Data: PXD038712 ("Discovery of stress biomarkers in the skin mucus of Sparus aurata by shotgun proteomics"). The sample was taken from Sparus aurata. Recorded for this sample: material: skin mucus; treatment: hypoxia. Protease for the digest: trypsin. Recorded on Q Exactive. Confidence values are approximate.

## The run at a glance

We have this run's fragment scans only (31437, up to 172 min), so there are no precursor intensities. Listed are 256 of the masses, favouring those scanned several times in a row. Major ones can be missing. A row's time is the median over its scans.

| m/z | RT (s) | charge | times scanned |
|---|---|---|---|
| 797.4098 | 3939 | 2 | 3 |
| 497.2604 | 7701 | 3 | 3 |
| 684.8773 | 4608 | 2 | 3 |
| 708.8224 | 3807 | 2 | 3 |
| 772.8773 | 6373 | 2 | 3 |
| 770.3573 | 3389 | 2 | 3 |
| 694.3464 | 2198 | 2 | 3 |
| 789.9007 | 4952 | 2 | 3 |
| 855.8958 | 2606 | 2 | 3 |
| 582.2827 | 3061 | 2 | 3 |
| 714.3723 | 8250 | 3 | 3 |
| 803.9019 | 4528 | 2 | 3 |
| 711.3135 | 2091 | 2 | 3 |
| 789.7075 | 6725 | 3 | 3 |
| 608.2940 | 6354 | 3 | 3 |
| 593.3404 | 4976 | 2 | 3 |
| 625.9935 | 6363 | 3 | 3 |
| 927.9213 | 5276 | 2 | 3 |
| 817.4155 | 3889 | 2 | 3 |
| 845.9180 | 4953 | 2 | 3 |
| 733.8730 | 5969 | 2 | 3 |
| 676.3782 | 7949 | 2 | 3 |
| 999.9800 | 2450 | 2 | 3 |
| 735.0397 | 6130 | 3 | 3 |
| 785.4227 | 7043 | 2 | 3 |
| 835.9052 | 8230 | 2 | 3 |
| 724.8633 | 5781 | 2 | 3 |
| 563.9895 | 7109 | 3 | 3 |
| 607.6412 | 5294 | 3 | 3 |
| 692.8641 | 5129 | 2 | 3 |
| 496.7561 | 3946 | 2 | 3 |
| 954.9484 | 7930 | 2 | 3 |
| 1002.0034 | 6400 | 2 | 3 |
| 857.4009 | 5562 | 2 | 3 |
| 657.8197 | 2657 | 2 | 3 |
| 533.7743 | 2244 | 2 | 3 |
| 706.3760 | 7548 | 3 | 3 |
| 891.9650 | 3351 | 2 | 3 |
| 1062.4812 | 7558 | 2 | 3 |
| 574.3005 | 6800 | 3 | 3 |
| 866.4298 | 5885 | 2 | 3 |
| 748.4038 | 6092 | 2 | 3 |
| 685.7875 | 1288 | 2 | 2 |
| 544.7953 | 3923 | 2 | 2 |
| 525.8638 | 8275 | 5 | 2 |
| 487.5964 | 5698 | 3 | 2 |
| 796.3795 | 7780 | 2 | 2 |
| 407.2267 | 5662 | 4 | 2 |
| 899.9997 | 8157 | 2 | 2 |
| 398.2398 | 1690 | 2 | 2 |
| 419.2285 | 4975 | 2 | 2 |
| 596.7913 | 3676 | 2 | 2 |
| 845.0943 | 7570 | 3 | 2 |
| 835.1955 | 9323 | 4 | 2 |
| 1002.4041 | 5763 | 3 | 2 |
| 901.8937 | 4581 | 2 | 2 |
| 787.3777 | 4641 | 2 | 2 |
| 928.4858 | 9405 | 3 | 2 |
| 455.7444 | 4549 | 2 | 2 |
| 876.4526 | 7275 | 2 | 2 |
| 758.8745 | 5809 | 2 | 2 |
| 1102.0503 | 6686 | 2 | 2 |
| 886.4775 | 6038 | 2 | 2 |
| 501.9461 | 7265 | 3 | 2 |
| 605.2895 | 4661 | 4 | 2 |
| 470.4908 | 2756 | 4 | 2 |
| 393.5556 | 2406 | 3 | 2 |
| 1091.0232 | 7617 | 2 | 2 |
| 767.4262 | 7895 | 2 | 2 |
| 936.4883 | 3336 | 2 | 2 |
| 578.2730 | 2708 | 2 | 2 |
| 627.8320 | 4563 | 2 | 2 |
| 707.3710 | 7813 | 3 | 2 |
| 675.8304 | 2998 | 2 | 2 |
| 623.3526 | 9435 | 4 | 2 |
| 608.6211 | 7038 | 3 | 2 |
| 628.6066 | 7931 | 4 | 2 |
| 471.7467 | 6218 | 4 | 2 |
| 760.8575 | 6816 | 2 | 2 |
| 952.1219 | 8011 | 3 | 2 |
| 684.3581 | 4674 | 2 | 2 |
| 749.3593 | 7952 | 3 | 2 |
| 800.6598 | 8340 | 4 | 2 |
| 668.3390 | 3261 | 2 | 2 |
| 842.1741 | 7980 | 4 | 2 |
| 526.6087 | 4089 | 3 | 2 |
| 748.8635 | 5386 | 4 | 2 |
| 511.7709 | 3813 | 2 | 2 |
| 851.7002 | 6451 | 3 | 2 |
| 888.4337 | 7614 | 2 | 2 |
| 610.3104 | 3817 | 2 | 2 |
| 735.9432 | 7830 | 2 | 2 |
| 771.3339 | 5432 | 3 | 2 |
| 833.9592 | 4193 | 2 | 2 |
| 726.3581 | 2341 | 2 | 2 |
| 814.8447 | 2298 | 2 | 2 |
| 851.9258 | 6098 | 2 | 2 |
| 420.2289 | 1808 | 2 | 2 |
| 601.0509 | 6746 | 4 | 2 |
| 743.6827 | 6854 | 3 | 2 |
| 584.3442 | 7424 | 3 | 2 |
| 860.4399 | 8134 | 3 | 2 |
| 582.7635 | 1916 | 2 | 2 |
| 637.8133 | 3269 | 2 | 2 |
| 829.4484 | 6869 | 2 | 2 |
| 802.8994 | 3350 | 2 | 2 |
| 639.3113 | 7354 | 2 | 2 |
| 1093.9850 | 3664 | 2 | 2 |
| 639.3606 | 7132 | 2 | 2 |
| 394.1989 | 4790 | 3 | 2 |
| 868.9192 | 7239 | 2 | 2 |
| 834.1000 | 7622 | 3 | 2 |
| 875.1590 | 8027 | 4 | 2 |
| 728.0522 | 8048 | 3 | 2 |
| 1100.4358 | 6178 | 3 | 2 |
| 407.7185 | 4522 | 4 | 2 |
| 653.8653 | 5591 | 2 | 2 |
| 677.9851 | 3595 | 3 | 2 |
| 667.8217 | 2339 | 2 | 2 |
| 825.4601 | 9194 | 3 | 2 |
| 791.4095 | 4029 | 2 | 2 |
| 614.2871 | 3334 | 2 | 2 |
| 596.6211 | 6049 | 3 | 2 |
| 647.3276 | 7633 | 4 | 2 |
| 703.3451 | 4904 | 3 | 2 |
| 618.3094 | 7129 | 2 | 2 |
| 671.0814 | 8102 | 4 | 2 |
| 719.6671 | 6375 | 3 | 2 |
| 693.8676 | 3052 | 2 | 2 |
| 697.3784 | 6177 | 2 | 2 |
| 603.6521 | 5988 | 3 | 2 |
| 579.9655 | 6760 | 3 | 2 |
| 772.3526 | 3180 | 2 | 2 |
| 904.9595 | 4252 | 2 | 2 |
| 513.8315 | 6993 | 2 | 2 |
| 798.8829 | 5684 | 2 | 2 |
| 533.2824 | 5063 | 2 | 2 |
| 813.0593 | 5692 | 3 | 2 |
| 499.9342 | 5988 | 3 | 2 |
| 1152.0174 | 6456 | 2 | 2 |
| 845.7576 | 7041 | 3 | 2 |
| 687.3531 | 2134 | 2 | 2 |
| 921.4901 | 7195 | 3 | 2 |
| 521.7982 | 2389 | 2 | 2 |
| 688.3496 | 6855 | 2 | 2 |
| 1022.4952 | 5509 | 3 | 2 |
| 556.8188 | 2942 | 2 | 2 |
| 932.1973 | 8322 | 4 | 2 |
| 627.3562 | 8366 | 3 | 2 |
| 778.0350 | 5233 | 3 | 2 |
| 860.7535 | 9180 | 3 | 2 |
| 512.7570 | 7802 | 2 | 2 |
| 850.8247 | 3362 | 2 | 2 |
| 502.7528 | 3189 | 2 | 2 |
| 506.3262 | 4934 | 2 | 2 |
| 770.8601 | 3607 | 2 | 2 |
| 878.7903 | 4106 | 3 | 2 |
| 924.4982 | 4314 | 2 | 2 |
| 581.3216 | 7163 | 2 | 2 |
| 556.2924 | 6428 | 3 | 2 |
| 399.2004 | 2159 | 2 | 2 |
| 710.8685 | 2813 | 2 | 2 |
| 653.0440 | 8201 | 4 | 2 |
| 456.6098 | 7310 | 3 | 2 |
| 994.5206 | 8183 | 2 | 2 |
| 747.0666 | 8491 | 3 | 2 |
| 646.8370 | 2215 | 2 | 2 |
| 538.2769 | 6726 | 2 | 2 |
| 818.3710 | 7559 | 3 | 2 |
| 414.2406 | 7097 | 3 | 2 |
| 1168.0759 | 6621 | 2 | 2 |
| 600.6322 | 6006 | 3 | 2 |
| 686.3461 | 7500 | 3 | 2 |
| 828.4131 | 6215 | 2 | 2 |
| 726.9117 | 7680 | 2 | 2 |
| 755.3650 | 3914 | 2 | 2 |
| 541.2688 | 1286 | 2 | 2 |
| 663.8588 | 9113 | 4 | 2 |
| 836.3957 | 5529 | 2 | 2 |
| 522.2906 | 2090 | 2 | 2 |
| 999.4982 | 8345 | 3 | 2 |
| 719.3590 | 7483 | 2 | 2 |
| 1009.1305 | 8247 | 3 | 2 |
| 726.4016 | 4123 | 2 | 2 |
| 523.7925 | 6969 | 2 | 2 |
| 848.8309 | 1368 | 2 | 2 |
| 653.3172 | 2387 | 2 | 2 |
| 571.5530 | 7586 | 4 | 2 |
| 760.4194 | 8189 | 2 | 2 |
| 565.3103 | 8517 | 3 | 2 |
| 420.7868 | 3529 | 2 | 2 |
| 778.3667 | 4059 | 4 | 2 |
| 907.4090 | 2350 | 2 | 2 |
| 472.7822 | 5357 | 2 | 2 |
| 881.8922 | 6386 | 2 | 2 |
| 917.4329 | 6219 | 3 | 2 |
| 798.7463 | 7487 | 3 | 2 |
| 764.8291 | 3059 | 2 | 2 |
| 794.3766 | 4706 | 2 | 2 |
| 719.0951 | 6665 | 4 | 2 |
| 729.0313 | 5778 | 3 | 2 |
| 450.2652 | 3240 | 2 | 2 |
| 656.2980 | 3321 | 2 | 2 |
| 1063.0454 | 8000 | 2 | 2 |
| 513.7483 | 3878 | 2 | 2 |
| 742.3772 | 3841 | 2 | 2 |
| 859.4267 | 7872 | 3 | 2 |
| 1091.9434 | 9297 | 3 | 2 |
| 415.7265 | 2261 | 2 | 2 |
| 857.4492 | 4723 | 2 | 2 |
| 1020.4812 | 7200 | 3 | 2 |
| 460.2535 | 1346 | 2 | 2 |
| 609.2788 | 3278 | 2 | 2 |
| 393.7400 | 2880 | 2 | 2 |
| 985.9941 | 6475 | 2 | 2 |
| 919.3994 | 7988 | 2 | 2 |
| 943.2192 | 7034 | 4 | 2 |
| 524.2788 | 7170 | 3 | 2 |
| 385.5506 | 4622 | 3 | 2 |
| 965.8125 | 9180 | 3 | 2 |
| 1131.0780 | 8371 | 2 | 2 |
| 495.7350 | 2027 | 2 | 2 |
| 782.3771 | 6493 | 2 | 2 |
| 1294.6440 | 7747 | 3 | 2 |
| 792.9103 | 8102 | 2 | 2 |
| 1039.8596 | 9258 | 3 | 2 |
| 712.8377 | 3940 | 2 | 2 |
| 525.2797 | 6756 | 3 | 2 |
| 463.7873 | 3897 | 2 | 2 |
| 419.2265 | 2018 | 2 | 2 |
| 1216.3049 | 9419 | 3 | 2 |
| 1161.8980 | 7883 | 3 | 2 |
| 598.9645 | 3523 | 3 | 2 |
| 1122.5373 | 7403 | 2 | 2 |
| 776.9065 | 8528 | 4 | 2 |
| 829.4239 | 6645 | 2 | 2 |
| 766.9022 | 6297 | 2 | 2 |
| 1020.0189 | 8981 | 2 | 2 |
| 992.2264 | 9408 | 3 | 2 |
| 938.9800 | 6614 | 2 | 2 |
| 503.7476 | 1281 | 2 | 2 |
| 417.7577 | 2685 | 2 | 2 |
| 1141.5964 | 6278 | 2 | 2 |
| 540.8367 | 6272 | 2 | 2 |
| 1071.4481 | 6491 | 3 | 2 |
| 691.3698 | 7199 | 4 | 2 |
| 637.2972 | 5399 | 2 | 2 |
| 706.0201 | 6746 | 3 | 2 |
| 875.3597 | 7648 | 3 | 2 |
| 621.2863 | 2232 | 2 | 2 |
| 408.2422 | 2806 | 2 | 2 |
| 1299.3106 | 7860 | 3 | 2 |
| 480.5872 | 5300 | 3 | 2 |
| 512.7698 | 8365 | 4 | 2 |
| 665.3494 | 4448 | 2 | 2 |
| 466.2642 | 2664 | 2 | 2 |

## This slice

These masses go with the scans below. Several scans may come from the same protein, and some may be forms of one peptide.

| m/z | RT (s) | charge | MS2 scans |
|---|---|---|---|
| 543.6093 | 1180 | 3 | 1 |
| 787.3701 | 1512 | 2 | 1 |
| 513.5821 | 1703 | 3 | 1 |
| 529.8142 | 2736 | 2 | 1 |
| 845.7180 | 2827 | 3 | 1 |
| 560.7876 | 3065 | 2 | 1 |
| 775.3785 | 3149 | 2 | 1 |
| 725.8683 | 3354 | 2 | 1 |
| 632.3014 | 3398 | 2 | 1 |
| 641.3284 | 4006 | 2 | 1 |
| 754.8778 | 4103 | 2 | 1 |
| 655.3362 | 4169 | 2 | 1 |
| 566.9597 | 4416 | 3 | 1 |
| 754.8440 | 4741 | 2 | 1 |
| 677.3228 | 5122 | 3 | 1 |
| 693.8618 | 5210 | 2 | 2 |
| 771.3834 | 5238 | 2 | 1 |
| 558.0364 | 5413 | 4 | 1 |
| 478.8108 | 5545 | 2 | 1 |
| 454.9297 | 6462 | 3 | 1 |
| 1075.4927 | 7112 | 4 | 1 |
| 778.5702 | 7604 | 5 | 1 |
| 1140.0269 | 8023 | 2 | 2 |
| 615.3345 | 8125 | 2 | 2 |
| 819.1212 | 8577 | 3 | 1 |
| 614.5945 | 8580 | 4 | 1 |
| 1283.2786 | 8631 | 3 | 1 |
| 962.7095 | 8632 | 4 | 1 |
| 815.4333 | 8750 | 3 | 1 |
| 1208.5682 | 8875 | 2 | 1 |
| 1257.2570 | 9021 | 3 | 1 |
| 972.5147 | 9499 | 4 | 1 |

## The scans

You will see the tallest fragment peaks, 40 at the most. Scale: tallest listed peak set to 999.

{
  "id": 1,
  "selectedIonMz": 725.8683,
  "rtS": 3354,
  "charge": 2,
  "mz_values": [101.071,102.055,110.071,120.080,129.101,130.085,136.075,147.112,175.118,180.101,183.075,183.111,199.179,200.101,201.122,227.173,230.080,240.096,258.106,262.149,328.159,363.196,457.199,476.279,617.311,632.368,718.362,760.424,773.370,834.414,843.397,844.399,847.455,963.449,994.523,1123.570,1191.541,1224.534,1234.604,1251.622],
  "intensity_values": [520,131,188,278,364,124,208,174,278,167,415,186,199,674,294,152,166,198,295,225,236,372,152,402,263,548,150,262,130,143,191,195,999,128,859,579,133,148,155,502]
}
Putative IDs:
#1 AQQEFSQGVLTSR, high
From: Secretory carrier-associated membrane protein (SCAMP2, A0A671UKU8)
Fragment assignments:
  175.118 y1 +R
  262.149 y2 +S
  363.196 y3 +T
  476.279 y4 +L
  632.368 y6 +GV
  760.424 y7 +Q
  847.455 y8 +S
  994.523 y9 +F
  1123.570 y10 +E
  1251.622 y11 +Q
  200.101 b2 +AQ
  328.159 b3 +Q
  457.199 b4 +E
  1234.604 y11-NH3
  617.311 y11-H2O++
  183.075 b2-NH3
  240.096 internal-QE-H2O
  258.106 internal-QE
  101.071 Imm-Q
  102.055 Imm-E
  120.080 Imm-F

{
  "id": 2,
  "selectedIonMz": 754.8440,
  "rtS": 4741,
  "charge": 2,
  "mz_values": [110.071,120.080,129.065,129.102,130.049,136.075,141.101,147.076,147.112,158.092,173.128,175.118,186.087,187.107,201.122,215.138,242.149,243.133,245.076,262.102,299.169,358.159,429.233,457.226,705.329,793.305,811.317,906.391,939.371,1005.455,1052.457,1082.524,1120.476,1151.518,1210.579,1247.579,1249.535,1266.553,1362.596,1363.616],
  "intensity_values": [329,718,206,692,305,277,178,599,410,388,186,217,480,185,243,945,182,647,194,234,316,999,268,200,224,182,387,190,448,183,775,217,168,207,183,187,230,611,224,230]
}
Putative IDs:
#1 LEDVLQRYDDDQ, high
From: Sorting nexin (SNX18, A0A671WBY2)
Fragment assignments:
  147.076 y1 +Q
  262.102 y2 +D
  811.317 y6
  939.371 y7 +Q
  1052.457 y8 +L
  1151.518 y9 +V
  1266.553 y10 +D
  243.133 b2 +LE
  358.159 b3 +D
  457.226 b4 +V
  1247.579 b10
  1362.596 b11 +D
  129.065 y1-H2O
  130.049 y1-NH3
  245.076 y2-NH3
  793.305 y6-H2O
  1249.535 y10-NH3
  215.138 a2
  429.233 a4
  242.149 internal-LQ
  136.075 Imm-Y

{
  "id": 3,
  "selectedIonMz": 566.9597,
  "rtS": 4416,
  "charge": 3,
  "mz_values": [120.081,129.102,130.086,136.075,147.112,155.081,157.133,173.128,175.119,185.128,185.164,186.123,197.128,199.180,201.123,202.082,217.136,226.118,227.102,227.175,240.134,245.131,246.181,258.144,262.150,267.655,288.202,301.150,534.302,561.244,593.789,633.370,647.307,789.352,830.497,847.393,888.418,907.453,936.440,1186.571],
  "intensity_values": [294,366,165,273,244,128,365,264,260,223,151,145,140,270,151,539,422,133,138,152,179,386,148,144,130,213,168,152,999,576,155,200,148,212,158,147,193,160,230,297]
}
Putative IDs:
#1 LAGSIAPEIYGHEDVK, fairly high
From: DNA replication licensing factor MCM7 (MCM7, A0A671XX92)
Fragment assignments:
  147.112 y1 +K
  246.181 y2 +V
  847.393 y7
  1186.571 y10 +PEI
  593.789 y10++
  185.128 b2 +LA
  129.102 y1-H2O
  130.086 y1-NH3
  157.133 a2
  240.134 internal-GSI-H2O
  258.144 internal-GSI
  136.075 Imm-Y

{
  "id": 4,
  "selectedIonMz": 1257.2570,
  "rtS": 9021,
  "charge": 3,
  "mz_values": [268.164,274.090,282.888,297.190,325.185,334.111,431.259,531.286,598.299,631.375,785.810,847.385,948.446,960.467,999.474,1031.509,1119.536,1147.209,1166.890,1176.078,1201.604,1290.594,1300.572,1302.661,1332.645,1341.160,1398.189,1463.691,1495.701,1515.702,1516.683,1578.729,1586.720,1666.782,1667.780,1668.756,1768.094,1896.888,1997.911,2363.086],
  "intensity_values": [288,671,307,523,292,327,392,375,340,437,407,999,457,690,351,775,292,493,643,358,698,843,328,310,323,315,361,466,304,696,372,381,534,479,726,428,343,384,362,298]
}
Putative IDs:
#1 AAMGPGISC(+57.02)MNDLTIIQTTQGFC(+57.02)HYLEESLGNLK, low
From: Phosphoglucomutase 2 (PGM2, A0A671TY70), if the peptide is right
Fragment assignments:
  431.259 y4
  631.375 y6 +SL
  1302.661 y11
  1666.782 y14 +GFC(+57.02)
  948.446 y16++ +TQ
  1119.536 y19++ +IQT
  1176.078 y20++ +I
  1586.720 y27++
  598.299 b7
  268.164 internal-PGI
  325.185 internal-GPGI
  1667.780 y14 M+1

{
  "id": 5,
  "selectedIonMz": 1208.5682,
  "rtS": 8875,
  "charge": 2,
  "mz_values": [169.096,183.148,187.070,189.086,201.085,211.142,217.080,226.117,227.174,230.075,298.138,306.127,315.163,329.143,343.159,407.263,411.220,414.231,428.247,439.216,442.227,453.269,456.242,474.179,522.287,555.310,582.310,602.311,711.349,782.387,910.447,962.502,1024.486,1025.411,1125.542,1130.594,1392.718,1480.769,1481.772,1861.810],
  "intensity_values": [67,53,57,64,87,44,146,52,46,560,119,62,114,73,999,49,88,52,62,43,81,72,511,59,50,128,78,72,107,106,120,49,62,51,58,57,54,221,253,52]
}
Putative IDs:
#1 DNLIVPILEEEAQNTSSAGESEA, low
From: MOB-like protein phocein (MOB4, A0A671YE95), if the peptide is right
Fragment assignments:
  306.127 y3 +SEA
  1861.810 y18
  230.075 b2 +DN
  343.159 b3 +L
  456.242 b4 +I
  555.310 b5 +V
  201.085 y2-H2O
  474.179 y5-H2O
  439.216 b4-NH3
  315.163 a3
  428.247 a4
  183.148 internal-PI-CO
  187.070 internal-GE
  189.086 internal-TS
  211.142 internal-PI
  217.080 internal-ES
  227.174 internal-LI
  329.143 internal-EAQ
  453.269 internal-PILE
  582.310 internal-PILEE
  711.349 internal-PILEEE

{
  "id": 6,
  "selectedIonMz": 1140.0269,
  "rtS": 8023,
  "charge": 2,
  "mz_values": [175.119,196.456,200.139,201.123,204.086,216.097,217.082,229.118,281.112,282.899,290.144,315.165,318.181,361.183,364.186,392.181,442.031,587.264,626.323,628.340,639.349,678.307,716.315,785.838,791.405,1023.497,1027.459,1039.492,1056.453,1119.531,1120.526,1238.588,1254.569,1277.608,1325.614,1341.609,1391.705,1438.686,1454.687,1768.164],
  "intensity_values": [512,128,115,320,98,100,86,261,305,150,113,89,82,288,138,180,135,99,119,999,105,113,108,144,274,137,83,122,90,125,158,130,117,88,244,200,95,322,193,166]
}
Putative IDs: unassigned

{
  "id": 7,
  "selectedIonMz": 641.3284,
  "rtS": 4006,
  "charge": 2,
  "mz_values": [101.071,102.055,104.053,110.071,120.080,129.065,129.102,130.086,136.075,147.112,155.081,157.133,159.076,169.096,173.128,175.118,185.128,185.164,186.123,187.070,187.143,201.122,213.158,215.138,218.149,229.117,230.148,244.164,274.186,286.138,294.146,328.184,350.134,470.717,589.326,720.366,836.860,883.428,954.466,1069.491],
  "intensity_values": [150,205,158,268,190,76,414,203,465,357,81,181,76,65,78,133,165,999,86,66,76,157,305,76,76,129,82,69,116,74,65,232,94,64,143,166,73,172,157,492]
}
Putative IDs:
#1 LVDAYMNNTLK, high
From: Alcohol dehydrogenase 5-like (LOC115569221, A0A671YBA6)
Fragment assignments:
  147.112 y1 +K
  589.326 y5
  720.366 y6 +M
  883.428 y7 +Y
  954.466 y8 +A
  1069.491 y9 +D
  213.158 b2 +LV
  328.184 b3 +D
  129.102 y1-H2O
  130.086 y1-NH3
  185.164 a2
  159.076 internal-DA-CO
  187.070 internal-DA
  187.143 internal-TL-CO
  215.138 internal-TL
  286.138 internal-VDA
  350.134 internal-DAY
  104.053 Imm-M
  136.075 Imm-Y

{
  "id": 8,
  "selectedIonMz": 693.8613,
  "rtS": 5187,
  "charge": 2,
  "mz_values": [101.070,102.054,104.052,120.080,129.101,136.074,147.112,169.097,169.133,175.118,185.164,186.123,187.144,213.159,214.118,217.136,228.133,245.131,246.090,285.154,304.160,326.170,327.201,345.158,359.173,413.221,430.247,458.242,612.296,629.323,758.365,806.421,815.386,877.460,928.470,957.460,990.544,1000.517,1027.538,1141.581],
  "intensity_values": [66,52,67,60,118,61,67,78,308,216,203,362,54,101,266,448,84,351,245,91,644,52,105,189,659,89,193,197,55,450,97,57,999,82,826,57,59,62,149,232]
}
Putative IDs: unidentified

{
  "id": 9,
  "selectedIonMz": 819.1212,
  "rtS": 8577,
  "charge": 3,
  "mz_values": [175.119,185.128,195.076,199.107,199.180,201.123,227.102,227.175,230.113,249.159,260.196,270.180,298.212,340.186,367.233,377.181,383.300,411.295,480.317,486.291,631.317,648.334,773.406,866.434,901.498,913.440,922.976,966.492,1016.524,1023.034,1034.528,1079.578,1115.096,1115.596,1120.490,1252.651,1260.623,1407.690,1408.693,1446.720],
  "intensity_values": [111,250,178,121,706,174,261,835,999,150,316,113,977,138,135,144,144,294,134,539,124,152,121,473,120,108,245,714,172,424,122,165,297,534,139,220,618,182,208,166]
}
Putative IDs:
#1 LLALLSLGEVGHHVDLSSQPELK, high
From: Cullin-associated and neddylation-dissociated 1 (CAND1, A0A671W972)
Fragment assignments:
  260.196 y2 +LK
  486.291 y4 +PE
  901.498 y8
  1016.524 y9 +D
  1115.596 y10 +V
  1252.651 y11 +H
  1446.720 y13 +GH
  773.406 y14++ +V
  866.434 y16++ +GE
  922.976 y17++ +L
  966.492 y18++ +S
  1023.034 y19++ +L
  1079.578 y20++ +L
  1115.096 y21++ +A
  227.175 b2 +LL
  298.212 b3 +A
  411.295 b4 +L
  199.180 a2
  383.300 a4
  185.128 internal-LA
  199.107 internal-PE-CO
  201.123 internal-LS
  227.102 internal-PE
  340.186 internal-PEL

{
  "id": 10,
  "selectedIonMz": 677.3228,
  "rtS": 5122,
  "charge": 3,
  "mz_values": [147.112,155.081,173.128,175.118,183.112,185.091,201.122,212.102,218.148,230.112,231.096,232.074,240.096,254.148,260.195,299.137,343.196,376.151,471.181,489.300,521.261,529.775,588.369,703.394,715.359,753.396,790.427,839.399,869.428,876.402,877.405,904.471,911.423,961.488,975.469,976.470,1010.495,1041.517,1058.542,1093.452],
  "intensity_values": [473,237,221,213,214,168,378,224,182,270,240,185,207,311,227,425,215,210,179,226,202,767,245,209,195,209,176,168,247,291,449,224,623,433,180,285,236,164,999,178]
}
Putative IDs:
#1 YYTELC(+57.02)AAPGNSDVTQLK, high
From: Phosphoglucomutase 2 (PGM2, A0A671TY70)
Fragment assignments:
  147.112 y1 +K
  260.195 y2 +L
  489.300 y4 +TQ
  588.369 y5 +V
  703.394 y6 +D
  790.427 y7 +S
  904.471 y8 +N
  961.488 y9 +G
  1058.542 y10 +P
  529.775 y10++
  343.196 y6-H2O++
  1041.517 y10-NH3
  521.261 y10-NH3++
  299.137 a2
  155.081 internal-PG
  173.128 internal-VT-CO
  183.112 internal-VT-H2O
  201.122 internal-VT
  212.102 internal-TQ-H2O
  230.112 internal-TQ
  231.096 internal-TE
  232.074 internal-C(+57.02)A
  471.181 internal-PGNSD

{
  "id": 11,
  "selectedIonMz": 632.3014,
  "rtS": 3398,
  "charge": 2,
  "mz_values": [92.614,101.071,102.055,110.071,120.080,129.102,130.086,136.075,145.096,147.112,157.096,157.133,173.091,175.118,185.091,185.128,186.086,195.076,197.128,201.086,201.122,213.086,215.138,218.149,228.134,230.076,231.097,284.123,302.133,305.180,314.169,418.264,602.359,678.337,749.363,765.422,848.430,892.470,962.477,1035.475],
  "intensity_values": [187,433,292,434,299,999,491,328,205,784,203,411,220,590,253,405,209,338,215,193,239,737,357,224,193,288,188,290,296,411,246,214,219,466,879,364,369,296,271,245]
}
Putative IDs:
#1 (+42.01)-STANVSEDISAK, fairly high
From: Ankyrin repeat domain 13A (ANKRD13A, A0A671XFU8)
Fragment assignments:
  147.112 y1 +K
  218.149 y2 +A
  305.180 y3 +S
  418.264 y4 +I
  749.363 y7 +SED
  848.430 y8 +V
  962.477 y9 +N
  231.097 b2 +(+42.01)-ST
  302.133 b3 +A
  129.102 y1-H2O
  130.086 y1-NH3
  201.122 y2-NH3
  213.086 b2-H2O
  284.123 b3-H2O
  102.055 a1

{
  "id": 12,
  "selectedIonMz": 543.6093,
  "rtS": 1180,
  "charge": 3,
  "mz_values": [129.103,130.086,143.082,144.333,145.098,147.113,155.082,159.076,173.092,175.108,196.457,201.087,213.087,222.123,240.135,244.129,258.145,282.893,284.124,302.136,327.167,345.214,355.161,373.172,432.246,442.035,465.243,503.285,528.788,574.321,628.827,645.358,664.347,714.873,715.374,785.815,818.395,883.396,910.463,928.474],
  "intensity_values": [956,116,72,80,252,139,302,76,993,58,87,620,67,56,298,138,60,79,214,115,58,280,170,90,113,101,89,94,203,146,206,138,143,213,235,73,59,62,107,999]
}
Putative IDs:
#1 AETAAEKPGEAAASPTK, high
From: Myristoylated alanine-rich C-kinase substrate (marcksa, A0A671UES0)
Fragment assignments:
  147.113 y1 +K
  345.214 y3 +PT
  432.246 y4 +S
  503.285 y5 +A
  574.321 y6 +A
  645.358 y7 +A
  928.474 y10 +PGE
  528.788 y11++ +K
  628.827 y13++ +AE
  664.347 y14++ +A
  714.873 y15++ +T
  201.087 b2 +AE
  302.136 b3 +T
  373.172 b4 +A
  129.103 y1-H2O
  130.086 y1-NH3
  910.463 y10-H2O
  284.124 b3-H2O
  355.161 b4-H2O
  173.092 a2
  143.082 internal-AA
  155.082 internal-PG
  159.076 internal-AS
  240.135 internal-EK-H2O
  244.129 internal-TAA
  258.145 internal-EK
  327.167 internal-AASP
  715.374 y15++ M+1

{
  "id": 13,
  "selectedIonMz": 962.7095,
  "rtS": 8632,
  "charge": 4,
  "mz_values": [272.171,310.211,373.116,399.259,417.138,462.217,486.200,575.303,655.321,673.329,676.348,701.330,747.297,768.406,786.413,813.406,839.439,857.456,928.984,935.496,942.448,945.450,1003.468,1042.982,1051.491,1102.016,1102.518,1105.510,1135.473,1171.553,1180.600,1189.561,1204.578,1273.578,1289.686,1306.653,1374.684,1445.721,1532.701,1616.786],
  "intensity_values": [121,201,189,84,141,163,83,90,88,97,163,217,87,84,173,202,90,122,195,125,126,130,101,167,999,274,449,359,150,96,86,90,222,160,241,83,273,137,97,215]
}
Putative IDs:
#1 LTLAC(+57.02)GGIAMNSIDDLTPDC(+57.02)LGNAGLVYEHTLGEEK, high
From: Chaperonin containing TCP1, subunit 6A (zeta 1) (CCT6B, A0A671X5C7)
Fragment assignments:
  462.217 y4
  575.303 y5 +L
  676.348 y6 +T
  813.406 y7 +H
  942.448 y8 +E
  1105.510 y9 +Y
  1204.578 y10 +V
  1374.684 y12 +GL
  1445.721 y13 +A
  1616.786 y15 +GN
  945.450 y17++ +C(+57.02)L
  1051.491 y19++ +PD
  701.330 y19+++
  1102.016 y20++ +T
  1273.578 y23++ +DDL
  399.259 b4
  673.329 b7 +C(+57.02)GG
  786.413 b8 +I
  857.456 b9 +A
  1189.561 b12 +MNS
  1532.701 b15 +IDD
  1042.982 y19-NH3++
  310.211 b3-H2O
  655.321 b7-H2O
  768.406 b8-H2O
  839.439 b9-H2O
  1171.553 b12-H2O
  373.116 internal-PDC(+57.02)
  486.200 internal-PDC(+57.02)L
  1102.518 y20++ M+1

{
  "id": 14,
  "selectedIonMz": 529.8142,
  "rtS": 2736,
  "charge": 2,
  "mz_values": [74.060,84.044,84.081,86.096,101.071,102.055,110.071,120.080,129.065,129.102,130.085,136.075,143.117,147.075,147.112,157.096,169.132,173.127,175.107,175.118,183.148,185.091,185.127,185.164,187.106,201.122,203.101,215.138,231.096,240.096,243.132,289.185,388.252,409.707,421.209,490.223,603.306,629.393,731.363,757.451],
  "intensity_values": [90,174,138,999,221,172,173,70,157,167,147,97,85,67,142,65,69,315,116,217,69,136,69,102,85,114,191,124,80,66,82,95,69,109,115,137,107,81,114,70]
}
Putative IDs:
#1 TTVQQIVAAK, high
From: Tripartite motif containing 16 (trim16, A0A671XPR1)
Fragment assignments:
  147.112 y1 +K
  289.185 y3 +AA
  388.252 y4 +V
  629.393 y6 +QI
  757.451 y7 +Q
  203.101 b2 +TT
  129.102 y1-H2O
  130.085 y1-NH3
  201.122 y2-NH3
  185.091 b2-H2O
  74.060 a1
  175.107 a2
  84.044 Imm-Q-NH3
  84.081 Imm-K-NH3
  86.096 Imm-L/I
  101.071 Imm-Q

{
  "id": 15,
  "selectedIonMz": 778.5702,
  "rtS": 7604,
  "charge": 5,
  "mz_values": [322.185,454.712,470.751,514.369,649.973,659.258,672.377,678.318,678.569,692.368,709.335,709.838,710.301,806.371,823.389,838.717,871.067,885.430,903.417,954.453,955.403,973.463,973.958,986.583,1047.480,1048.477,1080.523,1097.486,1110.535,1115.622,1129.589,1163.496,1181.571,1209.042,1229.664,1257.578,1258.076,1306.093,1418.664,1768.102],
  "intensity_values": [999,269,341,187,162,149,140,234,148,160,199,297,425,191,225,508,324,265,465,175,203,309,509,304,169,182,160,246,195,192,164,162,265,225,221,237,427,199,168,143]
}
Putative IDs:
#1 IIEFMHNPQAPPPPEQSWEDKPSSVSHLGSEDFR, fairly high
From: Protein disulfide-isomerase A5 (PDIA5, A0A671XHK1)
Fragment assignments:
  322.185 y2 +FR
  710.301 y6
  823.389 y7 +L
  1047.480 y9 +SH
  709.335 y13++
  1209.042 y21++
  806.371 y21+++
  1257.578 y22++ +P
  838.717 y22+++
  1306.093 y23++ +P
  871.067 y23+++
  903.417 y24+++ +P
  885.430 b7
  1110.535 b9 +PQ
  1181.571 b10 +A
  709.838 y13++ M+1
  1048.477 y9 M+1
  1258.076 y22++ M+1

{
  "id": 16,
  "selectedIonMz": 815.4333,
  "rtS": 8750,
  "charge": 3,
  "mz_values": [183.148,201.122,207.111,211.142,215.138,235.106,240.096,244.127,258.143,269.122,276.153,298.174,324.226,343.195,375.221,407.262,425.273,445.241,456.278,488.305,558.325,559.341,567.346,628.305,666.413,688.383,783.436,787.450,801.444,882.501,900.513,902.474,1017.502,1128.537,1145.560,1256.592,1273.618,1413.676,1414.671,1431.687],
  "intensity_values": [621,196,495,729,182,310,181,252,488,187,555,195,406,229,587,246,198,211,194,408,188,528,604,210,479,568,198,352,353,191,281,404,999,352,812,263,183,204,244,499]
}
Putative IDs:
#1 FSPLLTAAVLGTQQDDVEALVEK, high
From: Pyridoxal-dependent decarboxylase domain-containing protein 1 (PDXDC1, A0A671V460)
Fragment assignments:
  276.153 y2 +EK
  375.221 y3 +V
  488.305 y4 +L
  559.341 y5 +A
  688.383 y6 +E
  787.450 y7 +V
  902.474 y8 +D
  1017.502 y9 +D
  1145.560 y10 +Q
  1273.618 y11 +Q
  1431.687 y13 +GT
  235.106 b2 +FS
  445.241 b4 +PL
  558.325 b5 +L
  801.444 b8 +TAA
  900.513 b9 +V
  258.143 y2-H2O
  1128.537 y10-NH3
  1256.592 y11-NH3
  628.305 y11-H2O++
  1413.676 y13-H2O
  1414.671 y13-NH3
  783.436 b8-H2O
  882.501 b9-H2O
  207.111 a2
  183.148 internal-PL-CO
  211.142 internal-PL
  215.138 internal-LT
  244.127 internal-TAA
  298.174 internal-SPL
  324.226 internal-PLL
  343.195 internal-TAAV
  425.273 internal-PLLT
  567.346 internal-PLLTAA

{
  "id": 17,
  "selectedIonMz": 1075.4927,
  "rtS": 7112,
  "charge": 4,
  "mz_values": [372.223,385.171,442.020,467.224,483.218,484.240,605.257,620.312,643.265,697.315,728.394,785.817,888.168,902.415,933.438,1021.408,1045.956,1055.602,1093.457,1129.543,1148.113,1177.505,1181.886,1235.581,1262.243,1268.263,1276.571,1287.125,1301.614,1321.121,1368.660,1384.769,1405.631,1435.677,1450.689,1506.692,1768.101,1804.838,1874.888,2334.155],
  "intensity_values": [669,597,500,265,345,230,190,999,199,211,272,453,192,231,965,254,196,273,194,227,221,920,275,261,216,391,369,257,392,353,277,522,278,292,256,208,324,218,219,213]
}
Putative IDs: not identified

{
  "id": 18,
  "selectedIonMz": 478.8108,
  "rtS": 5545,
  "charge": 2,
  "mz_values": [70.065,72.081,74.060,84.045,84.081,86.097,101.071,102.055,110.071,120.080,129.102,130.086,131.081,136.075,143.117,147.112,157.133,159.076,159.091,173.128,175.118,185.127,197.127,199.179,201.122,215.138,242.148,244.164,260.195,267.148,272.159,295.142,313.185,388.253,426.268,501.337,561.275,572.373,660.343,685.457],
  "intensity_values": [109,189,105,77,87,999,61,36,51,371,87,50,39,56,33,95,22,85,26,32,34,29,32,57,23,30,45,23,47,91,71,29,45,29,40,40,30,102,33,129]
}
Putative IDs:
#1 TGILALQIK, high
From: Trafficking protein particle complex subunit 11 (TRAPPC11, A0A671V6Y8)
Fragment assignments:
  147.112 y1 +K
  260.195 y2 +I
  388.253 y3 +Q
  501.337 y4 +L
  572.373 y5 +A
  685.457 y6 +L
  159.076 b2 +TG
  272.159 b3 +I
  129.102 y1-H2O
  130.086 y1-NH3
  74.060 a1
  131.081 a2
  244.164 a3
  157.133 internal-LA-CO
  185.127 internal-LA
  242.148 internal-LQ
  313.185 internal-ALQ
  426.268 internal-LALQ
  84.045 Imm-Q-NH3
  84.081 Imm-K-NH3
  86.097 Imm-L/I
  101.071 Imm-Q

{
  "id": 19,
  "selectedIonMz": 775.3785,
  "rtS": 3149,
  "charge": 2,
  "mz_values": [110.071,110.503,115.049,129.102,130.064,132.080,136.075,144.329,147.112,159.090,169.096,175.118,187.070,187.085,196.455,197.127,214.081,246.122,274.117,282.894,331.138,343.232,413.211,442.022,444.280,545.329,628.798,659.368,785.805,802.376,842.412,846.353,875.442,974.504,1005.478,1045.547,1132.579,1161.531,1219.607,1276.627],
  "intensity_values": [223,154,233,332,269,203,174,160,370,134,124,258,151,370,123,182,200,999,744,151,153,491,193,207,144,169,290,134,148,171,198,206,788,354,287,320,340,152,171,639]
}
Putative IDs:
#1 SWGSSAVSENTTPVK, high
From: Uncharacterized protein (c3h6orf47, A0A671VHG0)
Fragment assignments:
  147.112 y1 +K
  343.232 y3 +PV
  444.280 y4 +T
  545.329 y5 +T
  659.368 y6 +N
  875.442 y8 +SE
  974.504 y9 +V
  1045.547 y10 +A
  1132.579 y11 +S
  1219.607 y12 +S
  1276.627 y13 +G
  274.117 b2 +SW
  331.138 b3 +G
  129.102 y1-H2O
  246.122 a2
  197.127 internal-PV
  159.090 Imm-W

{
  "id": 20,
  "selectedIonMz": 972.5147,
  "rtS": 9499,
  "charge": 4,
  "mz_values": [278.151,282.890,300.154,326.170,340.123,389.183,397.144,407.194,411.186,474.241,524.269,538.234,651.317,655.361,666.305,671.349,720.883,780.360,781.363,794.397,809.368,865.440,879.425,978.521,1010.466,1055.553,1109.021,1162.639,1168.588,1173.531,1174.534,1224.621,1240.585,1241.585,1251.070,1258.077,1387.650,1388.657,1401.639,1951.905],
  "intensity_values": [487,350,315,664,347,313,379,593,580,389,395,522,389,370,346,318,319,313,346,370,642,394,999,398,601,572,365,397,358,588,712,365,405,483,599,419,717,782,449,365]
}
Putative IDs:
#1 ELADLLTEAVVDAVLAIAKPNEPIDLYMVEIMEMK, fairly high
From: Chaperonin containing TCP1, subunit 6A (zeta 1) (CCT6B, A0A671X5C7)
Fragment assignments:
  278.151 y2 +MK
  407.194 y3 +E
  538.234 y4 +M
  651.317 y5 +I
  780.360 y6 +E
  879.425 y7 +V
  1010.466 y8 +M
  1173.531 y9 +Y
  1401.639 y11 +DL
  1951.905 y16
  1224.621 y21++
  655.361 b6
  1055.553 b10
  389.183 y3-H2O
  411.186 b4-H2O
  524.269 b5-H2O
  300.154 internal-LAD
  326.170 internal-PID
  666.305 internal-PNEPID
  1174.534 y9 M+1
Likely also present: EGGGGGPGMDDIFSHIFGGGLFGFMGGQGR/3 at m/z 972.11, with y5 474.241, y8 809.368, y13 1240.585, y14 1387.650

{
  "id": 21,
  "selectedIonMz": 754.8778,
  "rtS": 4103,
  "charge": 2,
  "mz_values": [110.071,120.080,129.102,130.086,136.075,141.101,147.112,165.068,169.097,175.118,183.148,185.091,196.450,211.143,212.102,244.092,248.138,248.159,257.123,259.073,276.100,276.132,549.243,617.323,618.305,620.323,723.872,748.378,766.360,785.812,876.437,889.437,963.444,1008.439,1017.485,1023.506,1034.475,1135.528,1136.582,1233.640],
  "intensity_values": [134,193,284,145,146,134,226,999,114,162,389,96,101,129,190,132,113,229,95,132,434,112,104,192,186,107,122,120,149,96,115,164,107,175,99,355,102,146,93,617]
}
Putative IDs:
#1 M(+15.99)QPIFQQAATETK, high
From: Protein disulfide-isomerase A5 (PDIA5, A0A671XHK1)
Fragment assignments:
  147.112 y1 +K
  248.159 y2 +T
  620.323 y6
  748.378 y7 +Q
  876.437 y8 +Q
  1023.506 y9 +F
  1136.582 y10 +I
  1233.640 y11 +P
  617.323 y11++
  276.100 b2 +M(+15.99)Q
  129.102 y1-H2O
  130.086 y1-NH3
  212.102 b2-CH4SO
  259.073 b2-NH3
  183.148 internal-PI-CO
  211.143 internal-PI
  248.138 internal-FQ-CO
  257.123 internal-QQ
  276.132 internal-FQ
  120.080 Imm-F

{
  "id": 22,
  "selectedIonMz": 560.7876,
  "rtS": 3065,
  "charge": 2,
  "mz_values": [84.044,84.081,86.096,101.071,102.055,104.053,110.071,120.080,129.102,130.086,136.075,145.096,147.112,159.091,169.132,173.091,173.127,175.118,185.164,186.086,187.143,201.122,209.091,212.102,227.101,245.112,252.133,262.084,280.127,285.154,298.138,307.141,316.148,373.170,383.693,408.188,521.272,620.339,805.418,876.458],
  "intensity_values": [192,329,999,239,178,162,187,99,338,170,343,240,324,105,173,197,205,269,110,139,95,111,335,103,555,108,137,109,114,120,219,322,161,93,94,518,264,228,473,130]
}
Putative IDs:
#1 (+42.01)-TTAGQVITC(+57.02)K, high
From: Alcohol dehydrogenase 5-like (LOC115569221, A0A671YBA6)
Fragment assignments:
  147.112 y1 +K
  307.141 y2 +C(+57.02)
  408.188 y3 +T
  521.272 y4 +I
  620.339 y5 +V
  805.418 y7 +GQ
  876.458 y8 +A
  245.112 b2 +(+42.01)-TT
  316.148 b3 +A
  373.170 b4 +G
  129.102 y1-H2O
  130.086 y1-NH3
  227.101 b2-H2O
  298.138 b3-H2O
  145.096 internal-TA-CO
  173.091 internal-TA
  186.086 internal-GQ
  262.084 internal-TC(+57.02)
  285.154 internal-GQV
  84.044 Imm-Q-NH3
  84.081 Imm-K-NH3
  86.096 Imm-L/I
  101.071 Imm-Q

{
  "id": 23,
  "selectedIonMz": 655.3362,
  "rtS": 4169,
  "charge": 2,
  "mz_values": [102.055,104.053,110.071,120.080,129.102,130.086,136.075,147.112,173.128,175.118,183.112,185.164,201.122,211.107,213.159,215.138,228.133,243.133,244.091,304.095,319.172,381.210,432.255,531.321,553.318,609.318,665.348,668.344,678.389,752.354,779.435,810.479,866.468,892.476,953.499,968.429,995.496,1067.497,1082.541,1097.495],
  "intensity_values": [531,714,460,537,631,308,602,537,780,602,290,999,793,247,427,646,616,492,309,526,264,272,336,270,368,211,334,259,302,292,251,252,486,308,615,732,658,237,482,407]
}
Putative IDs:
#1 LNESSTFVLGSR, fairly high
From: Deoxynucleotidyltransferase terminal-interacting protein 1 (DNTTIP1, A0A671V3W7)
Fragment assignments:
  175.118 y1 +R
  319.172 y3 +GS
  432.255 y4 +L
  531.321 y5 +V
  678.389 y6 +F
  779.435 y7 +T
  866.468 y8 +S
  953.499 y9 +S
  1082.541 y10 +E
  228.133 b2 +LN
  211.107 b2-NH3
  102.055 Imm-E
  120.080 Imm-F

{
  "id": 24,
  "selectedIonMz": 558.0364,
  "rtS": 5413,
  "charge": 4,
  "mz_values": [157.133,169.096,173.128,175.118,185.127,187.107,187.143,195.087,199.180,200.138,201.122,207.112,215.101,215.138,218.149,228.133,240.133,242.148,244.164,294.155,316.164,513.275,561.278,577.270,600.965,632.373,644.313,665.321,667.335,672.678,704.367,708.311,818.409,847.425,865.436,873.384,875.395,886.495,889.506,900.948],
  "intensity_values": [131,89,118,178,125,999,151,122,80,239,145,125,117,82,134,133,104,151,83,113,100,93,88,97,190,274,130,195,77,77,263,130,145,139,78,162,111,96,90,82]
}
Putative IDs:
#1 DVTIHDC(+57.02)GTIEVEKPFAVAK, fairly high
From: Peptidyl-prolyl cis-trans isomerase (PPIB, A0A671WUB1)
Fragment assignments:
  218.149 y2 +AK
  632.373 y6
  889.506 y8 +EK
  900.948 y16++
  600.965 y16+++
  215.101 b2 +DV
  200.138 y2-H2O
  201.122 y2-NH3
  187.107 a2
  242.148 internal-AVA
  316.164 internal-PFA

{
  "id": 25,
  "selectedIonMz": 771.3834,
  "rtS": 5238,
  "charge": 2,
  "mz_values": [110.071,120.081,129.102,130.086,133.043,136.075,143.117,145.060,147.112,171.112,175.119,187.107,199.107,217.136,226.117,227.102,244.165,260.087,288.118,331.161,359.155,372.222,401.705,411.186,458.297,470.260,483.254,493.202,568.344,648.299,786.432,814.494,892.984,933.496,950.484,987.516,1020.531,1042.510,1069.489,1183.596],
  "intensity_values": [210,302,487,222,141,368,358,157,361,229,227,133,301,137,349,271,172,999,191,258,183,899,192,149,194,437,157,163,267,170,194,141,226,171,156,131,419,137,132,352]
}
Putative IDs:
#1 SGDVYSFSVVEPQK, fairly high
From: WD repeat domain 4 (WDR4, A0A671Y2V3)
Fragment assignments:
  147.112 y1 +K
  372.222 y3 +PQ
  786.432 y7
  933.496 y8 +F
  1020.531 y9 +S
  1183.596 y10 +Y
  145.060 b2 +SG
  260.087 b3 +D
  359.155 b4 +V
  129.102 y1-H2O
  130.086 y1-NH3
  483.254 y4-H2O
  331.161 a4
  187.107 internal-SV
  199.107 internal-EP-CO
  226.117 internal-PQ
  227.102 internal-EP
  120.081 Imm-F
  136.075 Imm-Y

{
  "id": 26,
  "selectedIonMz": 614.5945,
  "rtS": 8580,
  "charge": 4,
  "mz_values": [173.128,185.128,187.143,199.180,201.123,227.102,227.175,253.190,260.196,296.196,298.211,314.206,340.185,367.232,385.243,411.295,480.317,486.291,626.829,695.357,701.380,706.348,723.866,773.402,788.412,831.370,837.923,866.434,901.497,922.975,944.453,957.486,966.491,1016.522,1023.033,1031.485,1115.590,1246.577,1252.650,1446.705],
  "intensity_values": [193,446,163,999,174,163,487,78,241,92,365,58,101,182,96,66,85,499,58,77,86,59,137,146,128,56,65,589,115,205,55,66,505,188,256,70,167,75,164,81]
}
Same neutral mass as scan 9, in a different charge state and at about the same time. Recurring here: scan 9's y9, y10, y11, y14++, y16++, y17++, y18++ and y19++.
Putative IDs:
#1 LLALLSLGEVGHHVDLSSQPELK, high
From: Cullin-associated and neddylation-dissociated 1 (CAND1, A0A671W972)
Fragment assignments:
  260.196 y2 +LK
  486.291 y4 +PE
  701.380 y6 +SQ
  788.412 y7 +S
  901.497 y8 +L
  1016.522 y9 +D
  1115.590 y10 +V
  1252.650 y11 +H
  626.829 y11++
  695.357 y12++ +H
  723.866 y13++ +G
  773.402 y14++ +V
  837.923 y15++ +E
  866.434 y16++ +G
  922.975 y17++ +L
  966.491 y18++ +S
  1023.033 y19++ +L
  227.175 b2 +LL
  298.211 b3 +A
  411.295 b4 +L
  957.486 y18-H2O++
  199.180 a2
  173.128 internal-LS-CO
  185.128 internal-LA
  201.123 internal-LS
  227.102 internal-PE
  296.196 internal-LLS-H2O
  314.206 internal-LLS
  340.185 internal-PEL
  385.243 internal-ALLS

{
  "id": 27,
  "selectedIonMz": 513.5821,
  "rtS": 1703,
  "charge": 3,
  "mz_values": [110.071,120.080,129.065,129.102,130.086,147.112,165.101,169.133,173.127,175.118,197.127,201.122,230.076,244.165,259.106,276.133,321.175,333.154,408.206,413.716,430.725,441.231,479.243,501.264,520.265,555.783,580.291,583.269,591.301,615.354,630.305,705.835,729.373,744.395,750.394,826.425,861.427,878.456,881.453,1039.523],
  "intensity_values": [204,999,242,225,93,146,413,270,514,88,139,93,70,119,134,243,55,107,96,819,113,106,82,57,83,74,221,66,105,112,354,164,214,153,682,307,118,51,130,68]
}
Putative IDs:
#1 GAGGDAASAHEALQAGR, high
From: Trafficking protein particle complex subunit 11 (TRAPPC11, A0A671V6Y8)
Fragment assignments:
  175.118 y1 +R
  615.354 y6
  744.395 y7 +E
  881.453 y8 +H
  441.231 y8++
  1039.523 y10 +SA
  520.265 y10++
  555.783 y11++ +A
  591.301 y12++ +A
  705.835 y15++ +GGD
  129.065 b2 +GA
  110.071 Imm-H

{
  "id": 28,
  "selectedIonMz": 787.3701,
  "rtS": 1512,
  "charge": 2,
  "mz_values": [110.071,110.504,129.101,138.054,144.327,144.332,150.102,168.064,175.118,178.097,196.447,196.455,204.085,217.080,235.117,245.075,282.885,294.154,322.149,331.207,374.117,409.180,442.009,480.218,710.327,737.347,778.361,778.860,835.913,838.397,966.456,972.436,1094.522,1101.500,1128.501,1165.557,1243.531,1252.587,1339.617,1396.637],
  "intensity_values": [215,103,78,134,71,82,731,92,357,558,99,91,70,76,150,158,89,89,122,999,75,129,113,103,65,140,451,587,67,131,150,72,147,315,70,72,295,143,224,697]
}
Putative IDs:
#1 HPSSLGGSSQYSGGPR, fairly high
From: Trinucleotide repeat-containing gene 6B protein-like (tnrc6ba, A0A671ULP8)
Fragment assignments:
  175.118 y1 +R
  1165.557 y12
  1252.587 y13 +S
  1339.617 y14 +S
  235.117 b2 +HP
  322.149 b3 +S
  409.180 b4 +S
  1101.500 b11
  710.327 y15-NH3++
  294.154 a3
  778.361 p-H2O++
  778.860 p-NH3++
  110.071 Imm-H

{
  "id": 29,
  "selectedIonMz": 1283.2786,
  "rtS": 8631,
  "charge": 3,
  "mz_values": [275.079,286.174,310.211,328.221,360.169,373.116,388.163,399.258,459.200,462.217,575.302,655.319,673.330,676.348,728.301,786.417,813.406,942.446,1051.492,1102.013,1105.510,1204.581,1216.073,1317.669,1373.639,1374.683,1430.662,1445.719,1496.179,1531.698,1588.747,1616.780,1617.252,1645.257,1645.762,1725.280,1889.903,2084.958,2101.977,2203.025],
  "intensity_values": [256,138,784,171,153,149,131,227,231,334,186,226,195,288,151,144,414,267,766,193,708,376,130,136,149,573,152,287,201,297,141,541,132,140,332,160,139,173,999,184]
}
Same neutral mass as scan 13, at another charge and at about the same time. Recurring here: scan 13's y8, y9, y10, y12, y13, y15, y19++ and y20++.
Putative IDs:
#1 LTLAC(+57.02)GGIAMNSIDDLTPDC(+57.02)LGNAGLVYEHTLGEEK, high
From: Chaperonin containing TCP1, subunit 6A (zeta 1) (CCT6B, A0A671X5C7)
Fragment assignments:
  462.217 y4
  575.302 y5 +L
  676.348 y6 +T
  813.406 y7 +H
  942.446 y8 +E
  1105.510 y9 +Y
  1204.581 y10 +V
  1317.669 y11 +L
  1374.683 y12 +G
  1445.719 y13 +A
  1616.780 y15 +GN
  1889.903 y17 +C(+57.02)L
  2101.977 y19 +PD
  1051.492 y19++
  2203.025 y20 +T
  1102.013 y20++
  1216.073 y22++ +DL
  1373.639 y25++ +SID
  1430.662 y26++ +N
  1496.179 y27++ +M
  1531.698 y28++ +A
  1645.257 y31++ +GGI
  1725.280 y32++ +C(+57.02)
  328.221 b3 +LTL
  399.258 b4 +A
  673.330 b7 +C(+57.02)GG
  786.417 b8 +I
  2084.958 y19-NH3
  310.211 b3-H2O
  655.319 b7-H2O
  275.079 internal-C(+57.02)GG
  286.174 internal-TLA
  373.116 internal-PDC(+57.02)
  388.163 internal-C(+57.02)GGI
  1645.762 y31++ M+1

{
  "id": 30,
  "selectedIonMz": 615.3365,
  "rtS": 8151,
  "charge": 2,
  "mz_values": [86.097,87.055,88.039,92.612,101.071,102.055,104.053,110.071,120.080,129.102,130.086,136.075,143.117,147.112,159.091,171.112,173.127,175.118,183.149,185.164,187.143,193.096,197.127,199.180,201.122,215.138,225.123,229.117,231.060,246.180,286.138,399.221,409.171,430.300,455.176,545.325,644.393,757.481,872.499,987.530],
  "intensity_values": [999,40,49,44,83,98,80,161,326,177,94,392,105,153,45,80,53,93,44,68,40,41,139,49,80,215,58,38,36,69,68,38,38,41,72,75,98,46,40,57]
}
Putative IDs:
#1 ELDDLVDAIVK, high
From: Phosphoglucomutase 2 (PGM2, A0A671TY70)
Fragment assignments:
  147.112 y1 +K
  246.180 y2 +V
  430.300 y4 +AI
  545.325 y5 +D
  644.393 y6 +V
  757.481 y7 +L
  872.499 y8 +D
  987.530 y9 +D
  129.102 y1-H2O
  130.086 y1-NH3
  225.123 b2-H2O
  455.176 b4-H2O
  102.055 a1
  215.138 a2
  201.122 internal-LD-CO
  229.117 internal-LD
  231.060 internal-DD
  286.138 internal-VDA
  399.221 internal-LVDA
  86.097 Imm-L/I
  88.039 Imm-D

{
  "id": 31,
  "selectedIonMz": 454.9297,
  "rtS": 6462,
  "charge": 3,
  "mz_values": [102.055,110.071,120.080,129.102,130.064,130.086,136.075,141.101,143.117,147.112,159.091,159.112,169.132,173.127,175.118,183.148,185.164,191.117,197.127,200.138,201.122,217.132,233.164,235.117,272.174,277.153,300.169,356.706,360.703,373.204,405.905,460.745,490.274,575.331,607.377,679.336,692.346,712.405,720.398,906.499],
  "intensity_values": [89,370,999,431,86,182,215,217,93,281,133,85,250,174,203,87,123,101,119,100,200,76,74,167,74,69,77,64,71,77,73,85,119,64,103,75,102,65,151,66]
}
Putative IDs:
#1 FPVISVPHLPEK, medium
#2 FPVISVPHIPEK, very low
These differ only by I and L, which have the same mass.
From: Sorting nexin (SNX18, A0A671WBY2)
Fragment assignments for the leading candidate:
  147.112 y1 +K
  373.204 y3 +PE
  720.398 y6 +PHL
  360.703 y6++
  906.499 y8 +SV
  405.905 y11+++ +PVI
  129.102 y1-H2O
  130.086 y1-NH3
  217.132 a2
  102.055 Imm-E
  110.071 Imm-H
  120.080 Imm-F

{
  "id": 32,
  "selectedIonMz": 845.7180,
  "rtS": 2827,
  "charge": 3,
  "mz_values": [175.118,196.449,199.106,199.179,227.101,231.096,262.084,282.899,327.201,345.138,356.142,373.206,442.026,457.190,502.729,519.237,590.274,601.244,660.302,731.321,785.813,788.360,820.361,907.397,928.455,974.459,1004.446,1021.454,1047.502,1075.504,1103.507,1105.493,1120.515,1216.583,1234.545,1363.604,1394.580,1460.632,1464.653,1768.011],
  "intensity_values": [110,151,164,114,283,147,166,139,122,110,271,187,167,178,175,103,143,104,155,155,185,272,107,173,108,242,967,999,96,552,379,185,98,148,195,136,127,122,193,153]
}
Putative IDs:
#1 KLQSC(+57.02)DLTEPEETPSTEADEQK, fairly high
From: WD repeat domain 4 (WDR4, A0A671Y2V3)
Fragment assignments:
  519.237 y4
  590.274 y5 +A
  820.361 y7 +TE
  907.397 y8 +S
  1004.446 y9 +P
  502.729 y9++
  1105.493 y10 +T
  1234.545 y11 +E
  1460.632 y13 +PE
  1075.504 b9
  928.455 b8-H2O
  356.142 internal-EPE
  457.190 internal-TEPE
  601.244 internal-PSTEAD
Likely also present: LVNM(+15.99)LESVQDNQQR/2 at m/z 845.41, with y1 175.118, b3 327.201, y5 660.302, y6 788.360, y8 974.459, y9 1103.507, y10 1216.583

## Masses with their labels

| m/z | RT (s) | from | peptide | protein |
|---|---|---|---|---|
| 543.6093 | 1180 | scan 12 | AETAAEKPGEAAASPTK | marcksa |
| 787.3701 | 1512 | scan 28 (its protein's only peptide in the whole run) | HPSSLGGSSQYSGGPR | tnrc6ba (rests on one peptide) |
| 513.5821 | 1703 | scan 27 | GAGGDAASAHEALQAGR | TRAPPC11 |
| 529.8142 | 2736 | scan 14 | TTVQQIVAAK | trim16 |
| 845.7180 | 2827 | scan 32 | KLQSC(+57.02)DLTEPEETPSTEADEQK | WDR4 |
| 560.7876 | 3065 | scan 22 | (+42.01)-TTAGQVITC(+57.02)K | Alcohol dehydrogenase 5-like (A0A671YBA6) |
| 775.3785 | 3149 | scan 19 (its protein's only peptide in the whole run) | SWGSSAVSENTTPVK | c3h6orf47 (rests on one peptide) |
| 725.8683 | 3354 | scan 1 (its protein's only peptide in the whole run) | AQQEFSQGVLTSR | SCAMP2 (rests on one peptide) |
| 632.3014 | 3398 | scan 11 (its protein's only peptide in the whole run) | (+42.01)-STANVSEDISAK | ANKRD13A (rests on one peptide) |
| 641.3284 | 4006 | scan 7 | LVDAYMNNTLK | Alcohol dehydrogenase 5-like (A0A671YBA6) |
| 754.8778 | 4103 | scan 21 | M(+15.99)QPIFQQAATETK | PDIA5 |
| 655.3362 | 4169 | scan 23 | LNESSTFVLGSR | DNTTIP1 |
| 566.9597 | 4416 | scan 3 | LAGSIAPEIYGHEDVK | MCM7 |
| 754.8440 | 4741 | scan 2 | LEDVLQRYDDDQ | SNX18 |
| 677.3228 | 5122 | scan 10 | YYTELC(+57.02)AAPGNSDVTQLK | PGM2 |
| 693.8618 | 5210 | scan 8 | no label | - |
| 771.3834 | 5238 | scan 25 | SGDVYSFSVVEPQK | WDR4 |
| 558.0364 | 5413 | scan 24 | DVTIHDC(+57.02)GTIEVEKPFAVAK | PPIB |
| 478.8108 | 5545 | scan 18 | TGILALQIK | TRAPPC11 |
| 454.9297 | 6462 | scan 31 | FPVISVPHLPEK (I or L uncertain) | SNX18 |
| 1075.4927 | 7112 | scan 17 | no label | - |
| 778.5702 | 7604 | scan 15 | IIEFMHNPQAPPPPEQSWEDKPSSVSHLGSEDFR | PDIA5 |
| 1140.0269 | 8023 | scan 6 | no label | - |
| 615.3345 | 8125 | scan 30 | ELDDLVDAIVK | PGM2 |
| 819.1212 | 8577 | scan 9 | LLALLSLGEVGHHVDLSSQPELK | CAND1 |
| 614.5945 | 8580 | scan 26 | LLALLSLGEVGHHVDLSSQPELK | CAND1 |
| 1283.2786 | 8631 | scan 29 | LTLAC(+57.02)GGIAMNSIDDLTPDC(+57.02)LGNAGLVYEHTLGEEK | CCT6B |
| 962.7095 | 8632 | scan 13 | LTLAC(+57.02)GGIAMNSIDDLTPDC(+57.02)LGNAGLVYEHTLGEEK | CCT6B |
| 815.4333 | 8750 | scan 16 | FSPLLTAAVLGTQQDDVEALVEK | PDXDC1 |
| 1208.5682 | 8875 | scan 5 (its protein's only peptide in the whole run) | DNLIVPILEEEAQNTSSAGESEA (uncertain) | MOB4, if the peptide is right (rests on one peptide) |
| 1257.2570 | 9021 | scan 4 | AAMGPGISC(+57.02)MNDLTIIQTTQGFC(+57.02)HYLEESLGNLK (uncertain) | PGM2, if the peptide is right |
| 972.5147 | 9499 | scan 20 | ELADLLTEAVVDAVLAIAKPNEPIDLYMVEIMEMK | CCT6B |

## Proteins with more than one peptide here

- Scans 2 and 31: 2 peptides of Sorting nexin (SNX18, A0A671WBY2). These scans cover residues 259-270 and 533-544 of its 544 residues.
- Scans 7 and 22: 2 peptides of Alcohol dehydrogenase 5-like (LOC115569221, A0A671YBA6). These scans cover residues 2-11 and 335-345 of its 384 residues.
- Scans 10 and 30: 2 peptides of Phosphoglucomutase 2 (PGM2, A0A671TY70). These scans cover residues 584-601 and 603-613 of its 628 residues. Scan 4 may belong here too.
- Scans 13, 20 and 29: 2 peptides of Chaperonin containing TCP1, subunit 6A (zeta 1) (CCT6B, A0A671X5C7). These scans cover residues 176-210 and 337-372 of its 544 residues.
- Scans 15 and 21: 2 peptides of Protein disulfide-isomerase A5 (PDIA5, A0A671XHK1). These scans cover residues 221-233 and 409-442 of its 553 residues.
- Scans 18 and 27: 2 peptides of Trafficking protein particle complex subunit 11 (TRAPPC11, A0A671V6Y8). These scans cover residues 412-420 and 692-708 of its 1122 residues.
- Scans 25 and 32: 2 peptides of WD repeat domain 4 (WDR4, A0A671Y2V3). These scans cover residues 123-136 and 223-244 of its 414 residues.